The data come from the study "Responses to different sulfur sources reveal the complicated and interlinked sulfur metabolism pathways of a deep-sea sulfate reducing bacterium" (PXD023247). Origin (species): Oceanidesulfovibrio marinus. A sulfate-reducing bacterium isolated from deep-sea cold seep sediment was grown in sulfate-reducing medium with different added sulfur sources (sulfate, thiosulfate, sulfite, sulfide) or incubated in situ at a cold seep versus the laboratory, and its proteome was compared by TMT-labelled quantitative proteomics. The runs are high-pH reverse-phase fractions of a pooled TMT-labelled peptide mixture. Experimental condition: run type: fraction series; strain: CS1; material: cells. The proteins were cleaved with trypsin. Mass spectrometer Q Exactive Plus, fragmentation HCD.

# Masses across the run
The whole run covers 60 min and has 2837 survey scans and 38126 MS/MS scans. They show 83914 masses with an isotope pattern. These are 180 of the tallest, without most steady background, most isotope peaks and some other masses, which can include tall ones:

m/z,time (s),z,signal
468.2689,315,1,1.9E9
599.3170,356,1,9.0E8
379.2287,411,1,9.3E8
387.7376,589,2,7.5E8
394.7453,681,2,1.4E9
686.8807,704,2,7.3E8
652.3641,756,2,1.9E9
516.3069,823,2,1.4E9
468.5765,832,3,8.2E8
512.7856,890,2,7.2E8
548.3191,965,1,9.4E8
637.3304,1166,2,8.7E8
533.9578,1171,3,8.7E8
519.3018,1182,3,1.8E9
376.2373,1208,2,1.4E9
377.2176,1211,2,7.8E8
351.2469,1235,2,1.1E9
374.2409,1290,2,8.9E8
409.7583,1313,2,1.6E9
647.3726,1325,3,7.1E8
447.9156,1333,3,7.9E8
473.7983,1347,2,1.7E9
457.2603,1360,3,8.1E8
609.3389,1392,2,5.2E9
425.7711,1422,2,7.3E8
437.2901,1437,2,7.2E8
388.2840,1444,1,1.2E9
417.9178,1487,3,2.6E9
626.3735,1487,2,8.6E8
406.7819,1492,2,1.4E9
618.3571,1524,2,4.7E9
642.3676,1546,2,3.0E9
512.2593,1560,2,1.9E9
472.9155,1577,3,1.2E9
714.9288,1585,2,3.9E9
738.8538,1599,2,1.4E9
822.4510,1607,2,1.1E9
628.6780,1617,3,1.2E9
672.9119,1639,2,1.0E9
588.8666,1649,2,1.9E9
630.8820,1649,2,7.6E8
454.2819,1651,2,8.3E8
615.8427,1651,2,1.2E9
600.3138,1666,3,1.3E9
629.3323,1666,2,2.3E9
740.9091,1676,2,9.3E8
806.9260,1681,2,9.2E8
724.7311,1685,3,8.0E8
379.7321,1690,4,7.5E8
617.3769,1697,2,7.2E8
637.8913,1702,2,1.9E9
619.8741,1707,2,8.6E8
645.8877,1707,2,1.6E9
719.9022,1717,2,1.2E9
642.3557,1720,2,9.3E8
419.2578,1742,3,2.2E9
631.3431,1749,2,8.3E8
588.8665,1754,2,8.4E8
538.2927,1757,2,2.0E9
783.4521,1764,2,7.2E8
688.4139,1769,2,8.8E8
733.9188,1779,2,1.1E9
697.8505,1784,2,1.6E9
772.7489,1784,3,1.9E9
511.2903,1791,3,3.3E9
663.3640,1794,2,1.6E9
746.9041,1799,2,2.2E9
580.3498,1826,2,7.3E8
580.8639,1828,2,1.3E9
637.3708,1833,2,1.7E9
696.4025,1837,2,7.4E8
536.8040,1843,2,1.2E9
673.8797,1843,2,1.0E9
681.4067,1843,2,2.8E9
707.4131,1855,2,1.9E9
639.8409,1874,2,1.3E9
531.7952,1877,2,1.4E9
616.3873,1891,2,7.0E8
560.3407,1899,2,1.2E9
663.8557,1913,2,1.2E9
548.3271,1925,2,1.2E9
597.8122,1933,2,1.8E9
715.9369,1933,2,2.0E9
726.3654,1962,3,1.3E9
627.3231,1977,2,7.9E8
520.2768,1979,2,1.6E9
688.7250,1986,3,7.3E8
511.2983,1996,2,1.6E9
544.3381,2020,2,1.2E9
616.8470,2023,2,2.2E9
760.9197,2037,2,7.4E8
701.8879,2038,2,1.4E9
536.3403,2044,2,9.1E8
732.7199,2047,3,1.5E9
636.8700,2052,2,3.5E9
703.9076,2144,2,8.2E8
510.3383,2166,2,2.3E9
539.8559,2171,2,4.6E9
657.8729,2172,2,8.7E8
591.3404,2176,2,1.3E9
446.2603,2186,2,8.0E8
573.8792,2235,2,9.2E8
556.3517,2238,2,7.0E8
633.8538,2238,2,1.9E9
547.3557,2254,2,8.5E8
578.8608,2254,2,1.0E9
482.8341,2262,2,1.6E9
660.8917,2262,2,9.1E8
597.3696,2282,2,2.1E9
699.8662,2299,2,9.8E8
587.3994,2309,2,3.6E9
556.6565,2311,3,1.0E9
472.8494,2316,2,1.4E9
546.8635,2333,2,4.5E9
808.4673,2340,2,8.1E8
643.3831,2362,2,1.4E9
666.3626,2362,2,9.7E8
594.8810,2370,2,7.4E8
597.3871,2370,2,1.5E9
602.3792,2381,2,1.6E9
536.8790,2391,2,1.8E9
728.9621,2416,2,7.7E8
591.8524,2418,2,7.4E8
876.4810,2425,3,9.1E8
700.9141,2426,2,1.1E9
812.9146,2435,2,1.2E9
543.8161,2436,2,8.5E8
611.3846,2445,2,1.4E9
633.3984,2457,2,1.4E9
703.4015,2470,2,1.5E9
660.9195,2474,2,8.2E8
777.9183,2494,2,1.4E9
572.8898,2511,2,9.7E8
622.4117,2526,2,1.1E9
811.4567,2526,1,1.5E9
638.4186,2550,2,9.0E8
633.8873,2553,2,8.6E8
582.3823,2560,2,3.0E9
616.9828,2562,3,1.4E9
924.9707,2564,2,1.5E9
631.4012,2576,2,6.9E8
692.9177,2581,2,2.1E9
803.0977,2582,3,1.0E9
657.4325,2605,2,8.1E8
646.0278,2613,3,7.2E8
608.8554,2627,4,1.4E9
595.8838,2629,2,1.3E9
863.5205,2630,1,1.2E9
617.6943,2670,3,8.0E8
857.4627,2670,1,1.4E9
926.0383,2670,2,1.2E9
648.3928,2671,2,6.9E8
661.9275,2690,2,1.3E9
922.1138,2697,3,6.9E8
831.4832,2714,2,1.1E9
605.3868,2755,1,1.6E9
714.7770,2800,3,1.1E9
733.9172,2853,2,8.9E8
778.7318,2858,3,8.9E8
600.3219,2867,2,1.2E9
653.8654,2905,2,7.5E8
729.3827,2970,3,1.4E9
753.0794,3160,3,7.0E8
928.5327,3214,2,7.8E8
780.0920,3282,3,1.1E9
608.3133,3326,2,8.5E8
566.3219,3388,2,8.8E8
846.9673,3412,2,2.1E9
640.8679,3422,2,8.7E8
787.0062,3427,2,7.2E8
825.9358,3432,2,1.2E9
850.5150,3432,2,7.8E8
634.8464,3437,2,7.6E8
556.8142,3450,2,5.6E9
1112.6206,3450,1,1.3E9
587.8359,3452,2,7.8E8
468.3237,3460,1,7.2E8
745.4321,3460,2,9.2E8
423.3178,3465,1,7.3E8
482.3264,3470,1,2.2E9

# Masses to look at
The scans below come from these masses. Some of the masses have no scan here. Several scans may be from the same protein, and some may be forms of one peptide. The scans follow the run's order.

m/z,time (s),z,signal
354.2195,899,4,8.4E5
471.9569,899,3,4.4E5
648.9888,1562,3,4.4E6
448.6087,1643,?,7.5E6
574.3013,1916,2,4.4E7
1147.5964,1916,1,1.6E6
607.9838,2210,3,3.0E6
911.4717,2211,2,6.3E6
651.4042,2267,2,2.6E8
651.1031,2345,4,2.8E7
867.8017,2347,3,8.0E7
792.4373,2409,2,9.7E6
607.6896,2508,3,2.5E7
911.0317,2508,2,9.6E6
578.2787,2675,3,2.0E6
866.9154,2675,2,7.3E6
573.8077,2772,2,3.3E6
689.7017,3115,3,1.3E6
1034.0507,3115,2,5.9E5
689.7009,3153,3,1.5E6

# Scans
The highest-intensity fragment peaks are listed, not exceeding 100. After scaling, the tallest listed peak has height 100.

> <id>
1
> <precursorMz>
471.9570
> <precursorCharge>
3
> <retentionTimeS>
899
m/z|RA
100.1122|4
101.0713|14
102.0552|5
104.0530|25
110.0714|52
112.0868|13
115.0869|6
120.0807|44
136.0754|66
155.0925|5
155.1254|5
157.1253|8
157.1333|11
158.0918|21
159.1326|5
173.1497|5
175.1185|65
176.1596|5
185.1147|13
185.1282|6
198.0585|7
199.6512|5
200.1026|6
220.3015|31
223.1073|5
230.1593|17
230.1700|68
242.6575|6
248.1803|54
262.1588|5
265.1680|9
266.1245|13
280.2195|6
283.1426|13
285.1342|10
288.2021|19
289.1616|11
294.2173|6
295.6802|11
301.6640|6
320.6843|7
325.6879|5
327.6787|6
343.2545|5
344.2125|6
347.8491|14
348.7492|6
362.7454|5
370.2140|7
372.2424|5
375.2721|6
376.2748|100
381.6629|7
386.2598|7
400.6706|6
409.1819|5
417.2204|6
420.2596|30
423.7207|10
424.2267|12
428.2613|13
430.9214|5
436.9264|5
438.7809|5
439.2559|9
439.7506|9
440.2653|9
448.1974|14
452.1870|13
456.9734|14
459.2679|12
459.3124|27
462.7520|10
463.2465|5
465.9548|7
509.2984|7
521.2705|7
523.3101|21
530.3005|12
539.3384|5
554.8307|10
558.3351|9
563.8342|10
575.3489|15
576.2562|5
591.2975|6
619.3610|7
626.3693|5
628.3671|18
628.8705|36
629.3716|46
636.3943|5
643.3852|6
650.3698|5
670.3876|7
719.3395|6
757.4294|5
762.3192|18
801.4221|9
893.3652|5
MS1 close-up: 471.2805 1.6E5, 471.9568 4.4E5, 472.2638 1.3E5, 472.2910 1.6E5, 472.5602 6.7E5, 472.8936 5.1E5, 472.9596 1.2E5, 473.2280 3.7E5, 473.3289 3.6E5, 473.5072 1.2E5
Peak assignments: 175.1185 -> y1 +R; 288.2021 -> y2 +L; 575.3489 -> y5 +LSS; 294.2173 -> b1^2 +[TMT6plex]-K[TMT6plex]; 362.7454 -> b2^2 +H; 420.2596 -> b3^2 +D; 563.8342 -> b6^2 +LSS; 158.0918 -> y1-NH3; 554.8307 -> b6-H2O^2; 465.9548 -> prec-H2O^3; 110.0714 -> Imm-H; 112.0868 -> Imm-R-NH3; 230.1700 -> intact tag
Interpretation: [TMT6plex]-K[TMT6plex]HDLSSLR, 95%

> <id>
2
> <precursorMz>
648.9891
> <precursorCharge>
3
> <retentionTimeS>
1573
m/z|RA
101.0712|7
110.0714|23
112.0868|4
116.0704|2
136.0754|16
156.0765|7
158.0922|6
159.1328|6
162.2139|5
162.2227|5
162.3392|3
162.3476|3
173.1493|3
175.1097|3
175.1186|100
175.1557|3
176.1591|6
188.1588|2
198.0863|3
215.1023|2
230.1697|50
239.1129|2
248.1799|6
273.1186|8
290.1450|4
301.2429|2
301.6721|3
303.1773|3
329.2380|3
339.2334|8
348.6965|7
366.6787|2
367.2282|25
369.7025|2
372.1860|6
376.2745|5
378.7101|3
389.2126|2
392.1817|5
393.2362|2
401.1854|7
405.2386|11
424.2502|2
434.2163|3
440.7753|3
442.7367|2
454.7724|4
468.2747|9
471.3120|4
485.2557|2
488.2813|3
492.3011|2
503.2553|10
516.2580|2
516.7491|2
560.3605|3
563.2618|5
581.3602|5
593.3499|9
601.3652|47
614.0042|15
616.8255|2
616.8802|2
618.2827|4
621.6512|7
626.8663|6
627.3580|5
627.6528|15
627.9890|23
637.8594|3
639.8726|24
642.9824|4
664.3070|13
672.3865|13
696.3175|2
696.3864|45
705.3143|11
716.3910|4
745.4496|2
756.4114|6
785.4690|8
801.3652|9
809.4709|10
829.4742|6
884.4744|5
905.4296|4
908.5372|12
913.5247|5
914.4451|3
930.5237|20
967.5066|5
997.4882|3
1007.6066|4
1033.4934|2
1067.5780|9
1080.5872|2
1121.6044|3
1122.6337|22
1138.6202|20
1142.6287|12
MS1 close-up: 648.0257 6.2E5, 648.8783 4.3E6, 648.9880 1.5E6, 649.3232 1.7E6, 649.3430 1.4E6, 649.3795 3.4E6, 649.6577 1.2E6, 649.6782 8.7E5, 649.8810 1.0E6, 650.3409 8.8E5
Peak assignments: 175.1186 -> y1 +R; 434.2163 -> y3 +VC[Carbamidomethyl]; 563.2618 -> y4 +E; 664.3070 -> y5 +T; 801.3652 -> y6 +H; 401.1854 -> y6^2; 914.4451 -> y7 +L; 329.2380 -> b1 +[TMT6plex]-V; 492.3011 -> b2 +Y; 593.3499 -> b3 +T; 756.4114 -> b4 +Y; 884.4744 -> b5 +Q; 158.0922 -> y1-NH3; 392.1817 -> y6-H2O^2; 997.4882 -> y8-CH4SO; 967.5066 -> b6-CH4SO; 1080.5872 -> b7-CH4SO; 301.2429 -> a1; 627.6528 -> prec-CH4SO^3; 642.9824 -> prec-H2O^3; 101.0712 -> Imm-Q; 110.0714 -> Imm-H; 112.0868 -> Imm-R-NH3; 136.0754 -> Imm-Y; 230.1697 -> intact tag; 627.9890 -> prec-CH4SO^3 isotope
Interpretation: [TMT6plex]-VYTYQM[Oxidation]LHTEVC[Carbamidomethyl]R, 99%
Looks chimeric with: [TMT6plex]-HTIDLVVDR [z=2] - 290.1450 -> y2; 389.2126 -> y3; 468.2747 -> b2; 488.2813 -> y4; 581.3602 -> b3; 601.3652 -> y5; 696.3864 -> b4; 716.3910 -> y6; 809.4709 -> b5; 829.4742 -> y7; 908.5372 -> b6; 930.5237 -> y8; 1007.6066 -> b7; 1122.6337 -> b8

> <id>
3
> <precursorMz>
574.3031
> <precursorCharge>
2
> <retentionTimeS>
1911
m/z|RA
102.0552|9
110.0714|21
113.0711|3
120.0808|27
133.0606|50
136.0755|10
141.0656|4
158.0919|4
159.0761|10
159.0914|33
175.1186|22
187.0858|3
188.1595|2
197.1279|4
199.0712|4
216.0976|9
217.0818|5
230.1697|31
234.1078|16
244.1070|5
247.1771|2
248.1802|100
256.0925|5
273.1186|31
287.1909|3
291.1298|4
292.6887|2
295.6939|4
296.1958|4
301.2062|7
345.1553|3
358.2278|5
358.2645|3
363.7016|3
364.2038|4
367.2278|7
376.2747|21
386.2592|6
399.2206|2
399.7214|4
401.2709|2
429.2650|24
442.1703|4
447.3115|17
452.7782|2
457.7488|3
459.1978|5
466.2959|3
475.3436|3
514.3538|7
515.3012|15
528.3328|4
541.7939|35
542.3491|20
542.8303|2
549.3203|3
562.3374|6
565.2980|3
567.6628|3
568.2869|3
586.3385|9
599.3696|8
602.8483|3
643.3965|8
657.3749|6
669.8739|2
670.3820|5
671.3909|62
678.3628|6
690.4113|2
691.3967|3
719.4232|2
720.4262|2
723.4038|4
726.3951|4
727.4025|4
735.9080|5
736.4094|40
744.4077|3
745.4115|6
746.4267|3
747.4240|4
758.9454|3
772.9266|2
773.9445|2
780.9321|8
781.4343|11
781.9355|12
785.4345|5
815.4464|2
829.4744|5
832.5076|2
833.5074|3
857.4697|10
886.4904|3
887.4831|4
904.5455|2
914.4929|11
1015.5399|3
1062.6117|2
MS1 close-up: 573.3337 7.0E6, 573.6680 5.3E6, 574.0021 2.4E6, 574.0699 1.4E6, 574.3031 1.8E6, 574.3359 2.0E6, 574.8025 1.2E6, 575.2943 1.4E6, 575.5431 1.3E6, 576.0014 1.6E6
Peak assignments: 133.0606 -> y1 +N; 234.1078 -> y2 +T; 291.1298 -> y3 +G; 301.2062 -> b1 +[TMT6plex]-A; 429.2650 -> b2 +Q; 542.3491 -> b3 +I; 671.3909 -> b4 +E; 857.4697 -> b5 +W; 914.4929 -> b6 +G; 1015.5399 -> b7 +T; 216.0976 -> y2-H2O; 217.0818 -> y2-NH3; 273.1186 -> y3-H2O; 459.1978 -> y4-H2O; 401.2709 -> a2; 514.3538 -> a3; 643.3965 -> a4; 829.4744 -> a5; 565.2980 -> prec-H2O^2; 345.1553 -> internal-WGT; 102.0552 -> Imm-E; 159.0914 -> Imm-W; 230.1697 -> intact tag
Interpretation: [TMT6plex]-AQIEWGTN, 99%

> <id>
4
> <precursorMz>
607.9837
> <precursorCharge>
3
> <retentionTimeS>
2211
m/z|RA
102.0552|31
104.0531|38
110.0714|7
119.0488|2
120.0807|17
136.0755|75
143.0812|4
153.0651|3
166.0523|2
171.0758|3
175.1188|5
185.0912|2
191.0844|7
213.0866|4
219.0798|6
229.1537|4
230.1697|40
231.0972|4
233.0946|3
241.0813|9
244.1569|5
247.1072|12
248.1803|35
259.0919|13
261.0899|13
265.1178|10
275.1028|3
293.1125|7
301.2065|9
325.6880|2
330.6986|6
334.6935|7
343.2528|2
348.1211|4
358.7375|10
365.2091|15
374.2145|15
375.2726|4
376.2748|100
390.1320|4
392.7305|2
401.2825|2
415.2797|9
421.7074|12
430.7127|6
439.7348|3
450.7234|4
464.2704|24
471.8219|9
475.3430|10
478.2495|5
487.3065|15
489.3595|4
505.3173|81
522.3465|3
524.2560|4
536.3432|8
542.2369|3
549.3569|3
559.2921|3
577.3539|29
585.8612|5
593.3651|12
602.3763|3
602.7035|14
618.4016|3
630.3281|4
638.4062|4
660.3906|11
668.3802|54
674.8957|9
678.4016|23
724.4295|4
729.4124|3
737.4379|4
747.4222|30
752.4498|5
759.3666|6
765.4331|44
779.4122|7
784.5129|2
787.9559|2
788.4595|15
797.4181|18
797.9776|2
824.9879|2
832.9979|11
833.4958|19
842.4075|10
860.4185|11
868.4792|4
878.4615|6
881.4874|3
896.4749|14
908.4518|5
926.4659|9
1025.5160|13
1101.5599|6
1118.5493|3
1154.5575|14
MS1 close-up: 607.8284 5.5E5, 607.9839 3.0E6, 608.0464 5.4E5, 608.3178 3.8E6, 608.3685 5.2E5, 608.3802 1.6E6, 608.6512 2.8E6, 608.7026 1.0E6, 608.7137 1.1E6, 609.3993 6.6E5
Peak assignments: 376.2748 -> y1 +K[TMT6plex]; 505.3173 -> y2 +E; 668.3802 -> y3 +Y; 334.6935 -> y3^2; 797.4181 -> y4 +E; 926.4659 -> y5 +E; 301.2065 -> b1 +[TMT6plex]-A; 464.2704 -> b2 +Y; 577.3539 -> b3 +I; 678.4016 -> b4 +T; 765.4331 -> b5 +S; 896.4749 -> b6 +M; 1025.5160 -> b7 +E; 1154.5575 -> b8 +E; 487.3065 -> y2-H2O; 244.1569 -> y2-H2O^2; 325.6880 -> y3-H2O^2; 779.4122 -> y4-H2O; 908.4518 -> y5-H2O; 660.3906 -> b4-H2O; 747.4222 -> b5-H2O; 878.4615 -> b6-H2O; 549.3569 -> a3; 737.4379 -> a5; 868.4792 -> a6; 191.0844 -> internal-SM-CO; 219.0798 -> internal-SM; 231.0972 -> internal-EE-CO; 233.0946 -> internal-ME-CO; 241.0813 -> internal-EE-H2O; 259.0919 -> internal-EE; 261.0899 -> internal-ME; 265.1178 -> internal-EY-CO; 275.1028 -> internal-EY-H2O; 293.1125 -> internal-EY; 348.1211 -> internal-SME; 390.1320 -> internal-MEE; 102.0552 -> Imm-E; 104.0531 -> Imm-M; 136.0755 -> Imm-Y; 230.1697 -> intact tag
Interpretation: [TMT6plex]-AYITSMEEYEK[TMT6plex], 99%

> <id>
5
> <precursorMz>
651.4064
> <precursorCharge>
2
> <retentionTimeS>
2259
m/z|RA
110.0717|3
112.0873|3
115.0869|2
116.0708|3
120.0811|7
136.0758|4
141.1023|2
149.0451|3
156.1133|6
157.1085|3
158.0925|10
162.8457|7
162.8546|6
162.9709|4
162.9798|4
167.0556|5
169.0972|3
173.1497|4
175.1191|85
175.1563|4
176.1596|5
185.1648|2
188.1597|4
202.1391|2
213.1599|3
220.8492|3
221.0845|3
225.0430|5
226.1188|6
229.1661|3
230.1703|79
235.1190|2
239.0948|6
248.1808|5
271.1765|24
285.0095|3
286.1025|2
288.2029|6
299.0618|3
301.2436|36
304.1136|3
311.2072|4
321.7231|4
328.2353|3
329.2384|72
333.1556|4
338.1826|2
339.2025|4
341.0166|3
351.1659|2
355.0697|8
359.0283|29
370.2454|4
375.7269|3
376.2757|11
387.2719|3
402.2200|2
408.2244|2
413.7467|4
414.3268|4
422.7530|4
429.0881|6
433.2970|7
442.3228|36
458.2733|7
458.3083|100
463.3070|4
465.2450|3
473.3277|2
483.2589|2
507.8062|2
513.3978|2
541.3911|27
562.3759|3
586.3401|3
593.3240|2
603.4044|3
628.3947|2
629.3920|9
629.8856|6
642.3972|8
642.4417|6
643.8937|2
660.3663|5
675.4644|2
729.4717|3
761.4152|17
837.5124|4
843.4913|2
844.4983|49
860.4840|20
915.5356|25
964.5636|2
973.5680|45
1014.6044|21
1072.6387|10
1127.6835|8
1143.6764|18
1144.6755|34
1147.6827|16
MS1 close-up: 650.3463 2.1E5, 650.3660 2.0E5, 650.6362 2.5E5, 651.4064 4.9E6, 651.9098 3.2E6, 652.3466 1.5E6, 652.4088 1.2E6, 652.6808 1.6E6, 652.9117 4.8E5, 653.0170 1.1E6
Peak assignments: 175.1191 -> y1 +R; 288.2029 -> y2 +L; 387.2719 -> y3 +V; 458.3083 -> y4 +A; 660.3663 -> y6 +SD; 761.4152 -> y7 +T; 860.4840 -> y8 +V; 973.5680 -> y9 +L; 329.2384 -> b1 +[TMT6plex]-V; 442.3228 -> b2 +L; 541.3911 -> b3 +V; 642.4417 -> b4 +T; 729.4717 -> b5 +S; 844.4983 -> b6 +D; 915.5356 -> b7 +A; 1014.6044 -> b8 +V; 1127.6835 -> b9 +L; 157.1085 -> y1-H2O; 158.0925 -> y1-NH3; 271.1765 -> y2-NH3; 370.2454 -> y3-NH3; 301.2436 -> a1; 414.3268 -> a2; 513.3978 -> a3; 642.3972 -> prec-H2O^2; 185.1648 -> internal-LV-CO; 213.1599 -> internal-LV; 286.1025 -> internal-TSD-H2O; 304.1136 -> internal-TSD; 112.0873 -> Imm-R-NH3; 230.1703 -> intact tag
Interpretation: [TMT6plex]-VLVTSDAVLR, 99%

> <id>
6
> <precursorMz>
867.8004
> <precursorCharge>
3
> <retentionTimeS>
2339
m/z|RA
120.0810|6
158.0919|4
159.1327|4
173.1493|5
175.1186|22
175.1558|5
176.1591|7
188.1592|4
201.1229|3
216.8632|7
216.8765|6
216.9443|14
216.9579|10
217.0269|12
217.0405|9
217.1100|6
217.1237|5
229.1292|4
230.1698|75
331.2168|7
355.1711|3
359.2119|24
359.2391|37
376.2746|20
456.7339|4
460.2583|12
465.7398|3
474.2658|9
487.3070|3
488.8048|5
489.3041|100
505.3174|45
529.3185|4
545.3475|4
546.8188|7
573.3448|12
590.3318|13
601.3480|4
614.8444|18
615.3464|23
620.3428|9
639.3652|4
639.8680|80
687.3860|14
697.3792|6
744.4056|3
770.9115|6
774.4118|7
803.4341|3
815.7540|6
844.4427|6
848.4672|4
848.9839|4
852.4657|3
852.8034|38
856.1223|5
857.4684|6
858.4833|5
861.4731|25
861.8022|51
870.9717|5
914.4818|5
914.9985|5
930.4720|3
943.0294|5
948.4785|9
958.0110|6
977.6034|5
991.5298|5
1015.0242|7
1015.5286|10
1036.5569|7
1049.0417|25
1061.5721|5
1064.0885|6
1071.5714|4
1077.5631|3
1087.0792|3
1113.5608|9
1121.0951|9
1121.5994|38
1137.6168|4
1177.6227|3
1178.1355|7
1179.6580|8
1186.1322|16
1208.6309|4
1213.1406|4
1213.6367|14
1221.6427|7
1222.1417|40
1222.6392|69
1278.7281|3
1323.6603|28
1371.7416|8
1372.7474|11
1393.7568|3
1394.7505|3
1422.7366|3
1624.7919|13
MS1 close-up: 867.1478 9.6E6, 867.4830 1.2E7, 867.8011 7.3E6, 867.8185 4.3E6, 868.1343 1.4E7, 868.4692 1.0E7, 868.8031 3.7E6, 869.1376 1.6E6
Peak assignments: 376.2746 -> y1 +K[TMT6plex]; 505.3174 -> y2 +E; 620.3428 -> y3 +D; 977.6034 -> y4 +K[TMT6plex]; 489.3041 -> y4^2; 546.8188 -> y5^2 +D; 1179.6580 -> y6 +S; 590.3318 -> y6^2; 1278.7281 -> y7 +V; 639.8680 -> y7^2; 1393.7568 -> y8 +D; 697.3792 -> y8^2; 770.9115 -> y9^2 +F; 870.9717 -> y11^2 +SL; 914.4818 -> y12^2 +S; 958.0110 -> y13^2 +S; 1015.0242 -> y14^2 +N; 1071.5714 -> y15^2 +L; 359.2119 -> b1 +[TMT6plex]-E; 460.2583 -> b2 +T; 573.3448 -> b3 +L; 687.3860 -> b4 +N; 774.4118 -> b5 +S; 948.4785 -> b7 +SS; 1061.5721 -> b8 +L; 1208.6309 -> b9 +F; 1323.6603 -> b10 +D; 1422.7366 -> b11 +V; 1624.7919 -> b13 +SD; 991.5298 -> b14^2 +K[TMT6plex]; 1049.0417 -> b15^2 +D; 1113.5608 -> b16^2 +E; 487.3070 -> y2-H2O; 930.4720 -> b7-H2O; 331.2168 -> a1; 545.3475 -> a3; 861.8022 -> prec-H2O^3; 201.1229 -> internal-SL; 120.0810 -> Imm-F; 230.1698 -> intact tag; 1015.5286 -> y14^2 isotope; 1394.7505 -> y8 isotope
Interpretation: [TMT6plex]-ETLNSSSLFDVSDK[TMT6plex]DEK[TMT6plex], 99%

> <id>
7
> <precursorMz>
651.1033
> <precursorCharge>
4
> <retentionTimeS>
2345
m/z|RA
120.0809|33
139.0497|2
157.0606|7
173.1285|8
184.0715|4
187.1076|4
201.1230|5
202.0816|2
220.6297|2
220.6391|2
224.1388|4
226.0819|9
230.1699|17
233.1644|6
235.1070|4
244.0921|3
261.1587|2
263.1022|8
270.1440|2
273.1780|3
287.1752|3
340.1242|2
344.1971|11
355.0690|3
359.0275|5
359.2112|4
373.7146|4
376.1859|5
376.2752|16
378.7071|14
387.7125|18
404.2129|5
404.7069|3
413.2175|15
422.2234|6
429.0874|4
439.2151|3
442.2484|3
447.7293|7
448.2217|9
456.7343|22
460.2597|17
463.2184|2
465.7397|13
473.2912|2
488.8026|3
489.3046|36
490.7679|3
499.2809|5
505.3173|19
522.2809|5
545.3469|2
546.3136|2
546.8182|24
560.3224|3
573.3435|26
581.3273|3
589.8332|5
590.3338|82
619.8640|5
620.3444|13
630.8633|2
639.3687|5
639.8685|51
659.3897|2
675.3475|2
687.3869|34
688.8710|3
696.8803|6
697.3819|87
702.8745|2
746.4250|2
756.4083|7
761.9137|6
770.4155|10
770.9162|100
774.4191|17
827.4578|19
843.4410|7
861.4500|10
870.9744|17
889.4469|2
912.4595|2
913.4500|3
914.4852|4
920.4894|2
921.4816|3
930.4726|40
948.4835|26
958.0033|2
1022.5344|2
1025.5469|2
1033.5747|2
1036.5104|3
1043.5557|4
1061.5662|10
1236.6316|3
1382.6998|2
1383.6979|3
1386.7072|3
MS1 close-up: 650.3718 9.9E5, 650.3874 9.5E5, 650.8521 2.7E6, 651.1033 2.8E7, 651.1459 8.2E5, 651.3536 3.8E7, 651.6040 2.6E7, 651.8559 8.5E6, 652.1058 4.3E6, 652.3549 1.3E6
Same neutral mass as scan 6, at another charge and at about the same time. Shared peaks include that scan's y5^2, y6^2, y7^2, y8^2, y9^2, y11^2, y12^2 and y13^2.
Peak assignments: 376.2752 -> y1 +K[TMT6plex]; 505.3173 -> y2 +E; 620.3444 -> y3 +D; 489.3046 -> y4^2 +K[TMT6plex]; 546.8182 -> y5^2 +D; 590.3338 -> y6^2 +S; 639.8685 -> y7^2 +V; 697.3819 -> y8^2 +D; 770.9162 -> y9^2 +F; 827.4578 -> y10^2 +L; 870.9744 -> y11^2 +S; 914.4852 -> y12^2 +S; 958.0033 -> y13^2 +S; 359.2112 -> b1 +[TMT6plex]-E; 460.2597 -> b2 +T; 573.3435 -> b3 +L; 687.3869 -> b4 +N; 774.4191 -> b5 +S; 861.4500 -> b6 +S; 948.4835 -> b7 +S; 1061.5662 -> b8 +L; 581.3273 -> y6-H2O^2; 630.8633 -> y7-H2O^2; 688.8710 -> y8-NH3^2; 761.9137 -> y9-H2O^2; 442.2484 -> b2-H2O; 756.4083 -> b5-H2O; 843.4410 -> b6-H2O; 930.4726 -> b7-H2O; 1043.5557 -> b8-H2O; 545.3469 -> a3; 659.3897 -> a4; 746.4250 -> a5; 920.4894 -> a7; 1033.5747 -> a8; 173.1285 -> internal-SL-CO; 184.0715 -> internal-NS-H2O; 187.1076 -> internal-VS; 201.1230 -> internal-SL; 202.0816 -> internal-NS; 233.1644 -> internal-LF-CO; 235.1070 -> internal-FD-CO; 261.1587 -> internal-LF; 263.1022 -> internal-FD; 376.1859 -> internal-LFD; 463.2184 -> internal-SLFD; 473.2912 -> internal-DK[TMT6plex]; 560.3224 -> internal-SDK[TMT6plex]; 675.3475 -> internal-SDK[TMT6plex]D; 120.0809 -> Imm-F; 230.1699 -> intact tag
Interpretation: [TMT6plex]-ETLNSSSLFDVSDK[TMT6plex]DEK[TMT6plex], 99%

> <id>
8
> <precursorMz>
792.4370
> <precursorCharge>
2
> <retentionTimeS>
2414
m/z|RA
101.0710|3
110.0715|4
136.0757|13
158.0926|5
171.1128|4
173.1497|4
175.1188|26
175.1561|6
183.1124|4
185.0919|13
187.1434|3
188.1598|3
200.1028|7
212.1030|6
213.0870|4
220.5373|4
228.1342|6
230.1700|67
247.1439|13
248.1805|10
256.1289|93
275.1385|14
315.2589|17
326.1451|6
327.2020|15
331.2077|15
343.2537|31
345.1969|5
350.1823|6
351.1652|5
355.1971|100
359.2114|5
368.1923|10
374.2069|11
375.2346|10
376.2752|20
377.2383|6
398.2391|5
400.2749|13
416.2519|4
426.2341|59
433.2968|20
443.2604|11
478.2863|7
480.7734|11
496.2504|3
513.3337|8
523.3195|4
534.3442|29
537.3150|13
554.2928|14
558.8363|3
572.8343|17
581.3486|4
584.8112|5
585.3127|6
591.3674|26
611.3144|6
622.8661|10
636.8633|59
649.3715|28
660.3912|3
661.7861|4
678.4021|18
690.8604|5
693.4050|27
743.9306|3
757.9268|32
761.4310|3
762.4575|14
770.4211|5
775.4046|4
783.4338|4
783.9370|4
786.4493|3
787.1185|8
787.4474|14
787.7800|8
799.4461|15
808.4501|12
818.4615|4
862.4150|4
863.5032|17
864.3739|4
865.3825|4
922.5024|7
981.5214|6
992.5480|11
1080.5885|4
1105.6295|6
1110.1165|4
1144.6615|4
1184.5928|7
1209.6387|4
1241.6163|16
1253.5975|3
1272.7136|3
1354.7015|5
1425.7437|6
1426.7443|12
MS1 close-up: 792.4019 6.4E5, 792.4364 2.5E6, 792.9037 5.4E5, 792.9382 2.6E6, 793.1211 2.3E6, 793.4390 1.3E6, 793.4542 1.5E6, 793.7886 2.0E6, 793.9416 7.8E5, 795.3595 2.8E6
Peak assignments: 175.1188 -> y1 +R; 375.2346 -> y3 +TV; 1184.5928 -> y10; 1241.6163 -> y11 +G; 343.2537 -> b1 +[TMT6plex]-L; 400.2749 -> b2 +G; 660.3912 -> b4 +PY; 818.4615 -> b6 +AS; 981.5214 -> b7 +Y; 1080.5885 -> b8 +V; 1209.6387 -> b9 +E; 158.0926 -> y1-NH3; 315.2589 -> a1; 783.4338 -> prec-H2O^2; 136.0757 -> Imm-Y; 230.1700 -> intact tag; 783.9370 -> prec-H2O^2 isotope
Interpretation: [TMT6plex]-LGPYASYVETVR, 90%
Looks chimeric with: [TMT6plex]-DK[TMT6plex]EELAQLETLDTGK[TMT6plex] [z=3] - 376.2752 -> y1; 433.2968 -> y2; 534.3442 -> y3; 649.3715 -> y4; 762.4575 -> y5; 863.5032 -> y6; 992.5480 -> y7; 1105.6295 -> y8; 1144.6615 -> b6; 1272.7136 -> b7

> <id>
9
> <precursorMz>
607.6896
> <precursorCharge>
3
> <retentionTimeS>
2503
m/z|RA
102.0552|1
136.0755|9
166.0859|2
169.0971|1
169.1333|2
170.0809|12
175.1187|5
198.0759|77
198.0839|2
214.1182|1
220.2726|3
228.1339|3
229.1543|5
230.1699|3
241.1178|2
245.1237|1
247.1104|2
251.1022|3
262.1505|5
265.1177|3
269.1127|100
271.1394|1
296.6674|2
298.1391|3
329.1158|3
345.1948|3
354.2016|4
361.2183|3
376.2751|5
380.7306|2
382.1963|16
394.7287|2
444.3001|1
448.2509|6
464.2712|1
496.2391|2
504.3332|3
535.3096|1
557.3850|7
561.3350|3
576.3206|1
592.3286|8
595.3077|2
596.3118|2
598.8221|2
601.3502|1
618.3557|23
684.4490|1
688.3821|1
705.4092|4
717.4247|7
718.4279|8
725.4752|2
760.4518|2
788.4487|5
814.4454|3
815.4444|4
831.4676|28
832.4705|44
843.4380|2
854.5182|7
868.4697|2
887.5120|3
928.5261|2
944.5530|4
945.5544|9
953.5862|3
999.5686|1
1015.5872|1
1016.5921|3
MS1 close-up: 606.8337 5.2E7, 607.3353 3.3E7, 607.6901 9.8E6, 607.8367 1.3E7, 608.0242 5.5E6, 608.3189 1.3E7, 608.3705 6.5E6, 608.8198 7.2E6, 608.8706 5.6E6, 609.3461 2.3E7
Peak assignments: 376.2751 -> y1 +K[TMT6plex]; 504.3332 -> y2 +Q; 705.4092 -> y4 +SN; 868.4697 -> y5 +Y; 444.3001 -> b2 +[TMT6plex]-LT; 557.3850 -> b3 +I; 725.4752 -> b5 +PA; 854.5182 -> b6 +E; 953.5862 -> b7 +V; 601.3502 -> y3-NH3; 688.3821 -> y4-NH3; 102.0552 -> Imm-E; 136.0755 -> Imm-Y; 230.1699 -> intact tag
Interpretation: [TMT6plex]-LTIPAEVYSNQK[TMT6plex], 90%

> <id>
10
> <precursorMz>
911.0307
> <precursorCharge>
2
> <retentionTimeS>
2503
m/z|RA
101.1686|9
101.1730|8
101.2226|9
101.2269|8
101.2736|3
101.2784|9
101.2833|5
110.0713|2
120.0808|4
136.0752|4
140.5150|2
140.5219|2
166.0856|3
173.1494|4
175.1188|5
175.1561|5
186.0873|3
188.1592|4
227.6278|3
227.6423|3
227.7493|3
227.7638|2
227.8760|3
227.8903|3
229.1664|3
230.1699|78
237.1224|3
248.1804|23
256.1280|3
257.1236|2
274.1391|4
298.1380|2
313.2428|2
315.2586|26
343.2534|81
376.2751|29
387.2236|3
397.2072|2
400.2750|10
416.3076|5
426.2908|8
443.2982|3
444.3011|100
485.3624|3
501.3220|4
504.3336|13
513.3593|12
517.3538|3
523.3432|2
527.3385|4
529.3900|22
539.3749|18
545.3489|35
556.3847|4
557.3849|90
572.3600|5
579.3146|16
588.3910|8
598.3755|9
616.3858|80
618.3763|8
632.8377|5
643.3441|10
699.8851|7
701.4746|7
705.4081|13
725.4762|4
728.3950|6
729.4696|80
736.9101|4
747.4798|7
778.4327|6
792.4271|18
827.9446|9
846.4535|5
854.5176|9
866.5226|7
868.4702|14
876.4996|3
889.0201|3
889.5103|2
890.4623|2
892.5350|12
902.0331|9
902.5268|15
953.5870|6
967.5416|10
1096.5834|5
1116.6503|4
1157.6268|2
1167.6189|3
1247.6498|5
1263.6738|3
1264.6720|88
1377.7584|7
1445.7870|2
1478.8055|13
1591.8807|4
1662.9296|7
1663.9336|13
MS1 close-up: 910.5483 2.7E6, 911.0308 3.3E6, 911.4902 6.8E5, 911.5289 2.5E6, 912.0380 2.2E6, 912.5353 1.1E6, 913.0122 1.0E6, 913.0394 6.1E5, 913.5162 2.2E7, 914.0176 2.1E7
Same neutral mass as scan 9, in a different charge state and at about the same time. Recurring here: that scan's b3, b5, b6, b7, y1, y2, y4 and y5.
Peak assignments: 376.2751 -> y1 +K[TMT6plex]; 504.3336 -> y2 +Q; 618.3763 -> y3 +N; 705.4081 -> y4 +S; 868.4702 -> y5 +Y; 967.5416 -> y6 +V; 1096.5834 -> y7 +E; 1167.6189 -> y8 +A; 1264.6720 -> y9 +P; 632.8377 -> y9^2; 1377.7584 -> y10 +I; 1478.8055 -> y11 +T; 343.2534 -> b1 +[TMT6plex]-L; 444.3011 -> b2 +T; 557.3849 -> b3 +I; 725.4762 -> b5 +PA; 854.5176 -> b6 +E; 953.5870 -> b7 +V; 1116.6503 -> b8 +Y; 1445.7870 -> b11 +SNQ; 1247.6498 -> y9-NH3; 426.2908 -> b2-H2O; 539.3749 -> b3-H2O; 315.2586 -> a1; 416.3076 -> a2; 529.3900 -> a3; 298.1380 -> internal-PAE; 397.2072 -> internal-PAEV; 136.0752 -> Imm-Y; 230.1699 -> intact tag
Interpretation: [TMT6plex]-LTIPAEVYSNQK[TMT6plex], 99%

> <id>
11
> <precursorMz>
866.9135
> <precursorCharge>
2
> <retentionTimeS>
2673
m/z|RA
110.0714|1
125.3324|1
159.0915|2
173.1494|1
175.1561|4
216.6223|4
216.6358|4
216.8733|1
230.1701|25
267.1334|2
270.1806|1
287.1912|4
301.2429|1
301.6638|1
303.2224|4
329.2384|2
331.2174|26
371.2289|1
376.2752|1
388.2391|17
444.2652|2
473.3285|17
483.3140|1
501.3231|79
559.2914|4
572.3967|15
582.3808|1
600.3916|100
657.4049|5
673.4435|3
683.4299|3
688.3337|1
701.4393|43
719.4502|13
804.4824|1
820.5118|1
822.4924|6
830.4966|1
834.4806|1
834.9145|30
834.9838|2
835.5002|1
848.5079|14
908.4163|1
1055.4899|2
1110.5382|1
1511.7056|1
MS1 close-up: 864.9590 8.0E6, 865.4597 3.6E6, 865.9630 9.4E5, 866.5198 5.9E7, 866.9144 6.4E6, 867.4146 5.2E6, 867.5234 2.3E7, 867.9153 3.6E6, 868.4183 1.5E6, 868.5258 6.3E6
Peak assignments: 329.2384 -> b1 +[TMT6plex]-V; 444.2652 -> b2 +D; 559.2914 -> b3 +D; 688.3337 -> b4 +E; 908.4163 -> b6 +GY; 1055.4899 -> b7 +F; 1110.5382 -> y9-CH4SO; 301.2429 -> a1; 834.9145 -> prec-CH4SO^2; 159.0915 -> Imm-W; 230.1701 -> intact tag
Interpretation: [TMT6plex]-VDDEGYFWIM[Oxidation]GR, 90%

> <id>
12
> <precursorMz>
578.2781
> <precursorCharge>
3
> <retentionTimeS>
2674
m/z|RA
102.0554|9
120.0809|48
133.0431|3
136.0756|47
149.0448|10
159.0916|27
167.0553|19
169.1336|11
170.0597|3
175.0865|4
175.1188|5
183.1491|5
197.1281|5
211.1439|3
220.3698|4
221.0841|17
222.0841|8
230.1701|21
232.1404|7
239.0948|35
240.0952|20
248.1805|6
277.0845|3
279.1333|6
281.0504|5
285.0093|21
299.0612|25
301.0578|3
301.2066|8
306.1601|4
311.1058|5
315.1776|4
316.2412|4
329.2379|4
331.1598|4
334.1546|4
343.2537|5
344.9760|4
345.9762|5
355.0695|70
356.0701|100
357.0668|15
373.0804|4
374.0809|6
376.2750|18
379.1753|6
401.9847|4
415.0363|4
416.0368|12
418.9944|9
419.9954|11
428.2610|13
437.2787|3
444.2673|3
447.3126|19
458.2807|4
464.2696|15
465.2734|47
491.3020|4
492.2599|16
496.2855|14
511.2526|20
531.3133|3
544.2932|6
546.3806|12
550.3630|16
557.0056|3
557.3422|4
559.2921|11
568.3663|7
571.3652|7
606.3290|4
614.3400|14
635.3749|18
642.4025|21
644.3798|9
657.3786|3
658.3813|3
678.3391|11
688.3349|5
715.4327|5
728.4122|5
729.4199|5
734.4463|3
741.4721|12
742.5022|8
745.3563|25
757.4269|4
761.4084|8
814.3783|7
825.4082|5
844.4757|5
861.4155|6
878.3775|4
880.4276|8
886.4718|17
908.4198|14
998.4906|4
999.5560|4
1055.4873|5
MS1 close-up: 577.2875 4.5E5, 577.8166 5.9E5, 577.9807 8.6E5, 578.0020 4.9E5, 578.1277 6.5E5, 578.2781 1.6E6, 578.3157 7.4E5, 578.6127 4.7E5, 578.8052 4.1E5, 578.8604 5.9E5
Same neutral mass as scan 11, in a different charge state and at about the same time. Shared peaks include that scan's b1, b2, b3, b4, b6 and b7.
Peak assignments: 175.1188 -> y1 +R; 232.1404 -> y2 +G; 379.1753 -> y3 +M[Oxidation]; 492.2599 -> y4 +I; 678.3391 -> y5 +W; 825.4082 -> y6 +F; 329.2379 -> b1 +[TMT6plex]-V; 444.2673 -> b2 +D; 559.2921 -> b3 +D; 688.3349 -> b4 +E; 745.3563 -> b5 +G; 908.4198 -> b6 +Y; 1055.4873 -> b7 +F; 315.1776 -> y3-CH4SO; 428.2610 -> y4-CH4SO; 614.3400 -> y5-CH4SO; 331.1598 -> y5-NH3^2; 761.4084 -> y6-CH4SO; 880.4276 -> a6; 102.0554 -> Imm-E; 120.0809 -> Imm-F; 136.0756 -> Imm-Y; 159.0916 -> Imm-W; 230.1701 -> intact tag
Interpretation: [TMT6plex]-VDDEGYFWIM[Oxidation]GR, 99%
Looks chimeric with: [TMT6plex]-DAQLAPLWDDK[TMT6plex] [z=3] - 376.2750 -> y1; 491.3020 -> y2; 544.2932 -> b3; 606.3290 -> y3; 657.3786 -> b4; 728.4122 -> b5

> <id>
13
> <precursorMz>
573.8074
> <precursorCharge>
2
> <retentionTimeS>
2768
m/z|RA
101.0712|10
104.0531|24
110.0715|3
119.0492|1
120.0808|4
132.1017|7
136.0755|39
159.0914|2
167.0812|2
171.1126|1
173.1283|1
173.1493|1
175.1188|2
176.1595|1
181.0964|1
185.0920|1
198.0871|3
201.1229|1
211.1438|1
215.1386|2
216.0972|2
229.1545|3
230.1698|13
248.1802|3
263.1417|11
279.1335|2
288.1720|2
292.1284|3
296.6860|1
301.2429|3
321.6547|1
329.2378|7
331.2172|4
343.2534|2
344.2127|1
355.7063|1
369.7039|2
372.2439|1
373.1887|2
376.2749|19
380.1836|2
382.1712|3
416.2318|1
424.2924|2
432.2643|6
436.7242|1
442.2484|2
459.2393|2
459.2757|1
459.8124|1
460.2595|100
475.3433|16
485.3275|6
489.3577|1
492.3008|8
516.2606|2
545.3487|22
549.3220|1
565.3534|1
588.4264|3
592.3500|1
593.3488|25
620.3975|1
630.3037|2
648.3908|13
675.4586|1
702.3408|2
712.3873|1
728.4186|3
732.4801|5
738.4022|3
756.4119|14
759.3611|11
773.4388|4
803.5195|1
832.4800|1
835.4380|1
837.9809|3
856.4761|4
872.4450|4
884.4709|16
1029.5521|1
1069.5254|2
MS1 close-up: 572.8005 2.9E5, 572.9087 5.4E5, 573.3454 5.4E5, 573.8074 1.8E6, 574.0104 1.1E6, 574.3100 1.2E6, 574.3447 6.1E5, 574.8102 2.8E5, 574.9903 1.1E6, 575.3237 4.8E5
Relative to scan 2, this peptide measures about 798.35 Da lighter. Recurring here: that scan's b1, b2, b3, b4 and b5.
Peak assignments: 132.1017 -> y1 +L; 263.1417 -> y2 +M; 329.2378 -> b1 +[TMT6plex]-V; 492.3008 -> b2 +Y; 593.3488 -> b3 +T; 756.4119 -> b4 +Y; 884.4709 -> b5 +Q; 373.1887 -> y3-H2O; 738.4022 -> b4-H2O; 301.2429 -> a1; 565.3534 -> a3; 728.4186 -> a4; 856.4761 -> a5; 101.0712 -> Imm-Q; 104.0531 -> Imm-M; 136.0755 -> Imm-Y; 230.1698 -> intact tag
Interpretation: [TMT6plex]-VYTYQML, 98%

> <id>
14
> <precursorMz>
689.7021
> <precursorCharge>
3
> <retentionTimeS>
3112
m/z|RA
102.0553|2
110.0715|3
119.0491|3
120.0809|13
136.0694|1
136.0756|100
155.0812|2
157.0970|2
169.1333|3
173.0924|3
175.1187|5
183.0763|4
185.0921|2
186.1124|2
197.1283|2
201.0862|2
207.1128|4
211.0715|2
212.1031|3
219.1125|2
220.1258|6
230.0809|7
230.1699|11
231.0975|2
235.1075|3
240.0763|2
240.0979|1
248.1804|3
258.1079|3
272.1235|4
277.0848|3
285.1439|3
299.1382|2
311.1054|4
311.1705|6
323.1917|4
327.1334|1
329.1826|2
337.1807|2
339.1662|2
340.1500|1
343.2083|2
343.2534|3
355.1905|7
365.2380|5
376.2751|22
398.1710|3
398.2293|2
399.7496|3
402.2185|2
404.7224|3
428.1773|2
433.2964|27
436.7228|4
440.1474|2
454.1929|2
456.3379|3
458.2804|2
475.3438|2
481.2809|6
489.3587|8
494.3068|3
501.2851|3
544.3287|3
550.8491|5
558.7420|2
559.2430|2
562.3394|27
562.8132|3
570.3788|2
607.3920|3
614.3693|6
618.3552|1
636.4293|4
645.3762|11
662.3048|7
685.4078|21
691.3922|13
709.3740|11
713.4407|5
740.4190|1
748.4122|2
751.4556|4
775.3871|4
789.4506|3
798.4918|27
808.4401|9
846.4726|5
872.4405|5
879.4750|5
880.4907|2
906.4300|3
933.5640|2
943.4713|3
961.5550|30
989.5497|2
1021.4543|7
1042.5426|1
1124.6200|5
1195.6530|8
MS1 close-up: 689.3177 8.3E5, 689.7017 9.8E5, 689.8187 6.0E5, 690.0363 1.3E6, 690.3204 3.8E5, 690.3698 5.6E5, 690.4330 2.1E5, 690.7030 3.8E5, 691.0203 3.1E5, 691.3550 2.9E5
Peak assignments: 376.2751 -> y1 +K[TMT6plex]; 433.2964 -> y2 +G; 562.3394 -> y3 +E; 709.3740 -> y4 +M[Oxidation]; 355.1905 -> y4^2; 872.4405 -> y5 +Y; 436.7228 -> y5^2; 943.4713 -> y6 +A; 343.2534 -> b1 +[TMT6plex]-L; 456.3379 -> b2 +I; 570.3788 -> b3 +N; 685.4078 -> b4 +D; 798.4918 -> b5 +L; 961.5550 -> b6 +Y; 1124.6200 -> b7 +Y; 1195.6530 -> b8 +A; 544.3287 -> y3-H2O; 645.3762 -> y4-CH4SO; 323.1917 -> y4-CH4SO^2; 808.4401 -> y5-CH4SO; 404.7224 -> y5-CH4SO^2; 879.4750 -> y6-CH4SO; 1042.5426 -> y7-CH4SO; 933.5640 -> a6; 207.1128 -> internal-YA-CO; 235.1075 -> internal-YA; 277.0848 -> internal-M[Oxidation]E; 299.1382 -> internal-YY-CO; 311.1054 -> internal-YM[Oxidation]; 327.1334 -> internal-YY; 398.1710 -> internal-YYA; 440.1474 -> internal-YM[Oxidation]E; 102.0553 -> Imm-E; 136.0756 -> Imm-Y; 230.1699 -> intact tag
Interpretation: [TMT6plex]-LINDLYYAYM[Oxidation]EGK[TMT6plex], 99%

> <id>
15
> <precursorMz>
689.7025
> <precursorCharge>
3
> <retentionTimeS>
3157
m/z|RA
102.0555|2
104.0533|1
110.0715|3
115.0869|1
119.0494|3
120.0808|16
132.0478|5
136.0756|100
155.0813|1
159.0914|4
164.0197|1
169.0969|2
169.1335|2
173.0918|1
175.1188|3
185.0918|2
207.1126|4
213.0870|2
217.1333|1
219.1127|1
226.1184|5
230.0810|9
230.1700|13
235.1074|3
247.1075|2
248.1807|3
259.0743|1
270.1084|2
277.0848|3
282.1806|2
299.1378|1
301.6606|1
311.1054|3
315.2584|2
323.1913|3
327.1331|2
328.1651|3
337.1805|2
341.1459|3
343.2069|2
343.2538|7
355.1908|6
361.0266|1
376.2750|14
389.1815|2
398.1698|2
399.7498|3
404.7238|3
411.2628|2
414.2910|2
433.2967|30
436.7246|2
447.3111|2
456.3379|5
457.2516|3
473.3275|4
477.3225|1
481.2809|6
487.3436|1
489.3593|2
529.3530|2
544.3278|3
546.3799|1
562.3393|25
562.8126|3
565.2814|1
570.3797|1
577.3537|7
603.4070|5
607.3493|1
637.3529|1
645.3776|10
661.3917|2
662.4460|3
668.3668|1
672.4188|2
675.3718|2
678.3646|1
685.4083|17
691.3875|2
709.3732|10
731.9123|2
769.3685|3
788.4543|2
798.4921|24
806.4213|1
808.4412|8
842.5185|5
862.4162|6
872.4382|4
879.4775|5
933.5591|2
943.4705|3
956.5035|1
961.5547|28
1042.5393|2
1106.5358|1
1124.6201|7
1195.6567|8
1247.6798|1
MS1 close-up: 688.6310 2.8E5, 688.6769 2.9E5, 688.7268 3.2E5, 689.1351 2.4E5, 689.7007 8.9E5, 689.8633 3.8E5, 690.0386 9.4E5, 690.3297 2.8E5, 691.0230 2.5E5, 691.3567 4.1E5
Same precursor as scan 14. Shared peaks include scan 14's y1, y2, y3, y4, y4^2, y5, y5^2 and y6.
Peak assignments: 376.2750 -> y1 +K[TMT6plex]; 433.2967 -> y2 +G; 562.3393 -> y3 +E; 709.3732 -> y4 +M[Oxidation]; 355.1908 -> y4^2; 872.4382 -> y5 +Y; 436.7246 -> y5^2; 943.4705 -> y6 +A; 1106.5358 -> y7 +Y; 343.2538 -> b1 +[TMT6plex]-L; 456.3379 -> b2 +I; 570.3797 -> b3 +N; 685.4083 -> b4 +D; 798.4921 -> b5 +L; 961.5547 -> b6 +Y; 1124.6201 -> b7 +Y; 1195.6567 -> b8 +A; 544.3278 -> y3-H2O; 645.3776 -> y4-CH4SO; 323.1913 -> y4-CH4SO^2; 808.4412 -> y5-CH4SO; 404.7238 -> y5-CH4SO^2; 879.4775 -> y6-CH4SO; 1042.5393 -> y7-CH4SO; 315.2584 -> a1; 933.5591 -> a6; 668.3668 -> prec-CH4SO^3; 207.1126 -> internal-YA-CO; 235.1074 -> internal-YA; 259.0743 -> internal-M[Oxidation]E-H2O; 277.0848 -> internal-M[Oxidation]E; 299.1378 -> internal-YY-CO; 311.1054 -> internal-YM[Oxidation]; 327.1331 -> internal-YY; 398.1698 -> internal-YYA; 102.0555 -> Imm-E; 104.0533 -> Imm-M; 136.0756 -> Imm-Y; 230.1700 -> intact tag
Interpretation: [TMT6plex]-LINDLYYAYM[Oxidation]EGK[TMT6plex], 99%

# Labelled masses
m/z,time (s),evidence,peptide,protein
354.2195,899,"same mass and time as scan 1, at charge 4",[TMT6plex]-K[TMT6plex]HDLSSLR,acs
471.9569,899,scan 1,[TMT6plex]-K[TMT6plex]HDLSSLR,acs
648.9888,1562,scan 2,[TMT6plex]-VYTYQM[Oxidation]LHTEVC[Carbamidomethyl]R,acs
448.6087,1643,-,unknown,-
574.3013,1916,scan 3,[TMT6plex]-AQIEWGTN,Hemerythrin (A0A6P1ZL72)
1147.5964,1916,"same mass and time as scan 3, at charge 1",[TMT6plex]-AQIEWGTN,Hemerythrin (A0A6P1ZL72)
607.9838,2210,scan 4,[TMT6plex]-AYITSMEEYEK[TMT6plex],acs
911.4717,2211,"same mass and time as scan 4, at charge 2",[TMT6plex]-AYITSMEEYEK[TMT6plex],acs
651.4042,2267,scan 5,[TMT6plex]-VLVTSDAVLR,acs
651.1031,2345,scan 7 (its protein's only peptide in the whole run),[TMT6plex]-ETLNSSSLFDVSDK[TMT6plex]DEK[TMT6plex],Uncharacterized protein (A0A6P1ZKA5) (rests on one peptide)
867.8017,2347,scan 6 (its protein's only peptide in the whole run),[TMT6plex]-ETLNSSSLFDVSDK[TMT6plex]DEK[TMT6plex],Uncharacterized protein (A0A6P1ZKA5) (rests on one peptide)
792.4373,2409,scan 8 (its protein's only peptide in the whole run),[TMT6plex]-LGPYASYVETVR,Phosphate regulon transcriptional regulatory protein PhoB (A0A6P1ZEA4) (rests on one peptide)
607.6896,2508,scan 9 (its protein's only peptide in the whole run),[TMT6plex]-LTIPAEVYSNQK[TMT6plex],TAXI family TRAP transporter solute-binding subunit (A0A6P1ZHM4) (rests on one peptide)
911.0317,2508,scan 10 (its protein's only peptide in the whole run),[TMT6plex]-LTIPAEVYSNQK[TMT6plex],TAXI family TRAP transporter solute-binding subunit (A0A6P1ZHM4) (rests on one peptide)
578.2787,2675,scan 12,[TMT6plex]-VDDEGYFWIM[Oxidation]GR,acs
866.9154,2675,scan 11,[TMT6plex]-VDDEGYFWIM[Oxidation]GR,acs
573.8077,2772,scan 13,[TMT6plex]-VYTYQML,acs
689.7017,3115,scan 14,[TMT6plex]-LINDLYYAYM[Oxidation]EGK[TMT6plex],Hemerythrin (A0A6P1ZL72)
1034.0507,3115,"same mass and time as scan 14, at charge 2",[TMT6plex]-LINDLYYAYM[Oxidation]EGK[TMT6plex],Hemerythrin (A0A6P1ZL72)
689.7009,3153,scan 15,[TMT6plex]-LINDLYYAYM[Oxidation]EGK[TMT6plex],Hemerythrin (A0A6P1ZL72)

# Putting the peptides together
- Scans 1, 2, 4, 5, 11, 12 and 13: 6 peptides of Acetyl-coenzyme A synthetase (acs, A0ABX6NI47). These scans cover residues 26-36, 117-129, 192-201, 384-391 and 514-525 of its 663 residues.
- Scans 3, 14 and 15: 2 peptides of Hemerythrin (DQK91_01060, A0A6P1ZL72). These scans cover residues 2-9 and 27-39 of its 139 residues.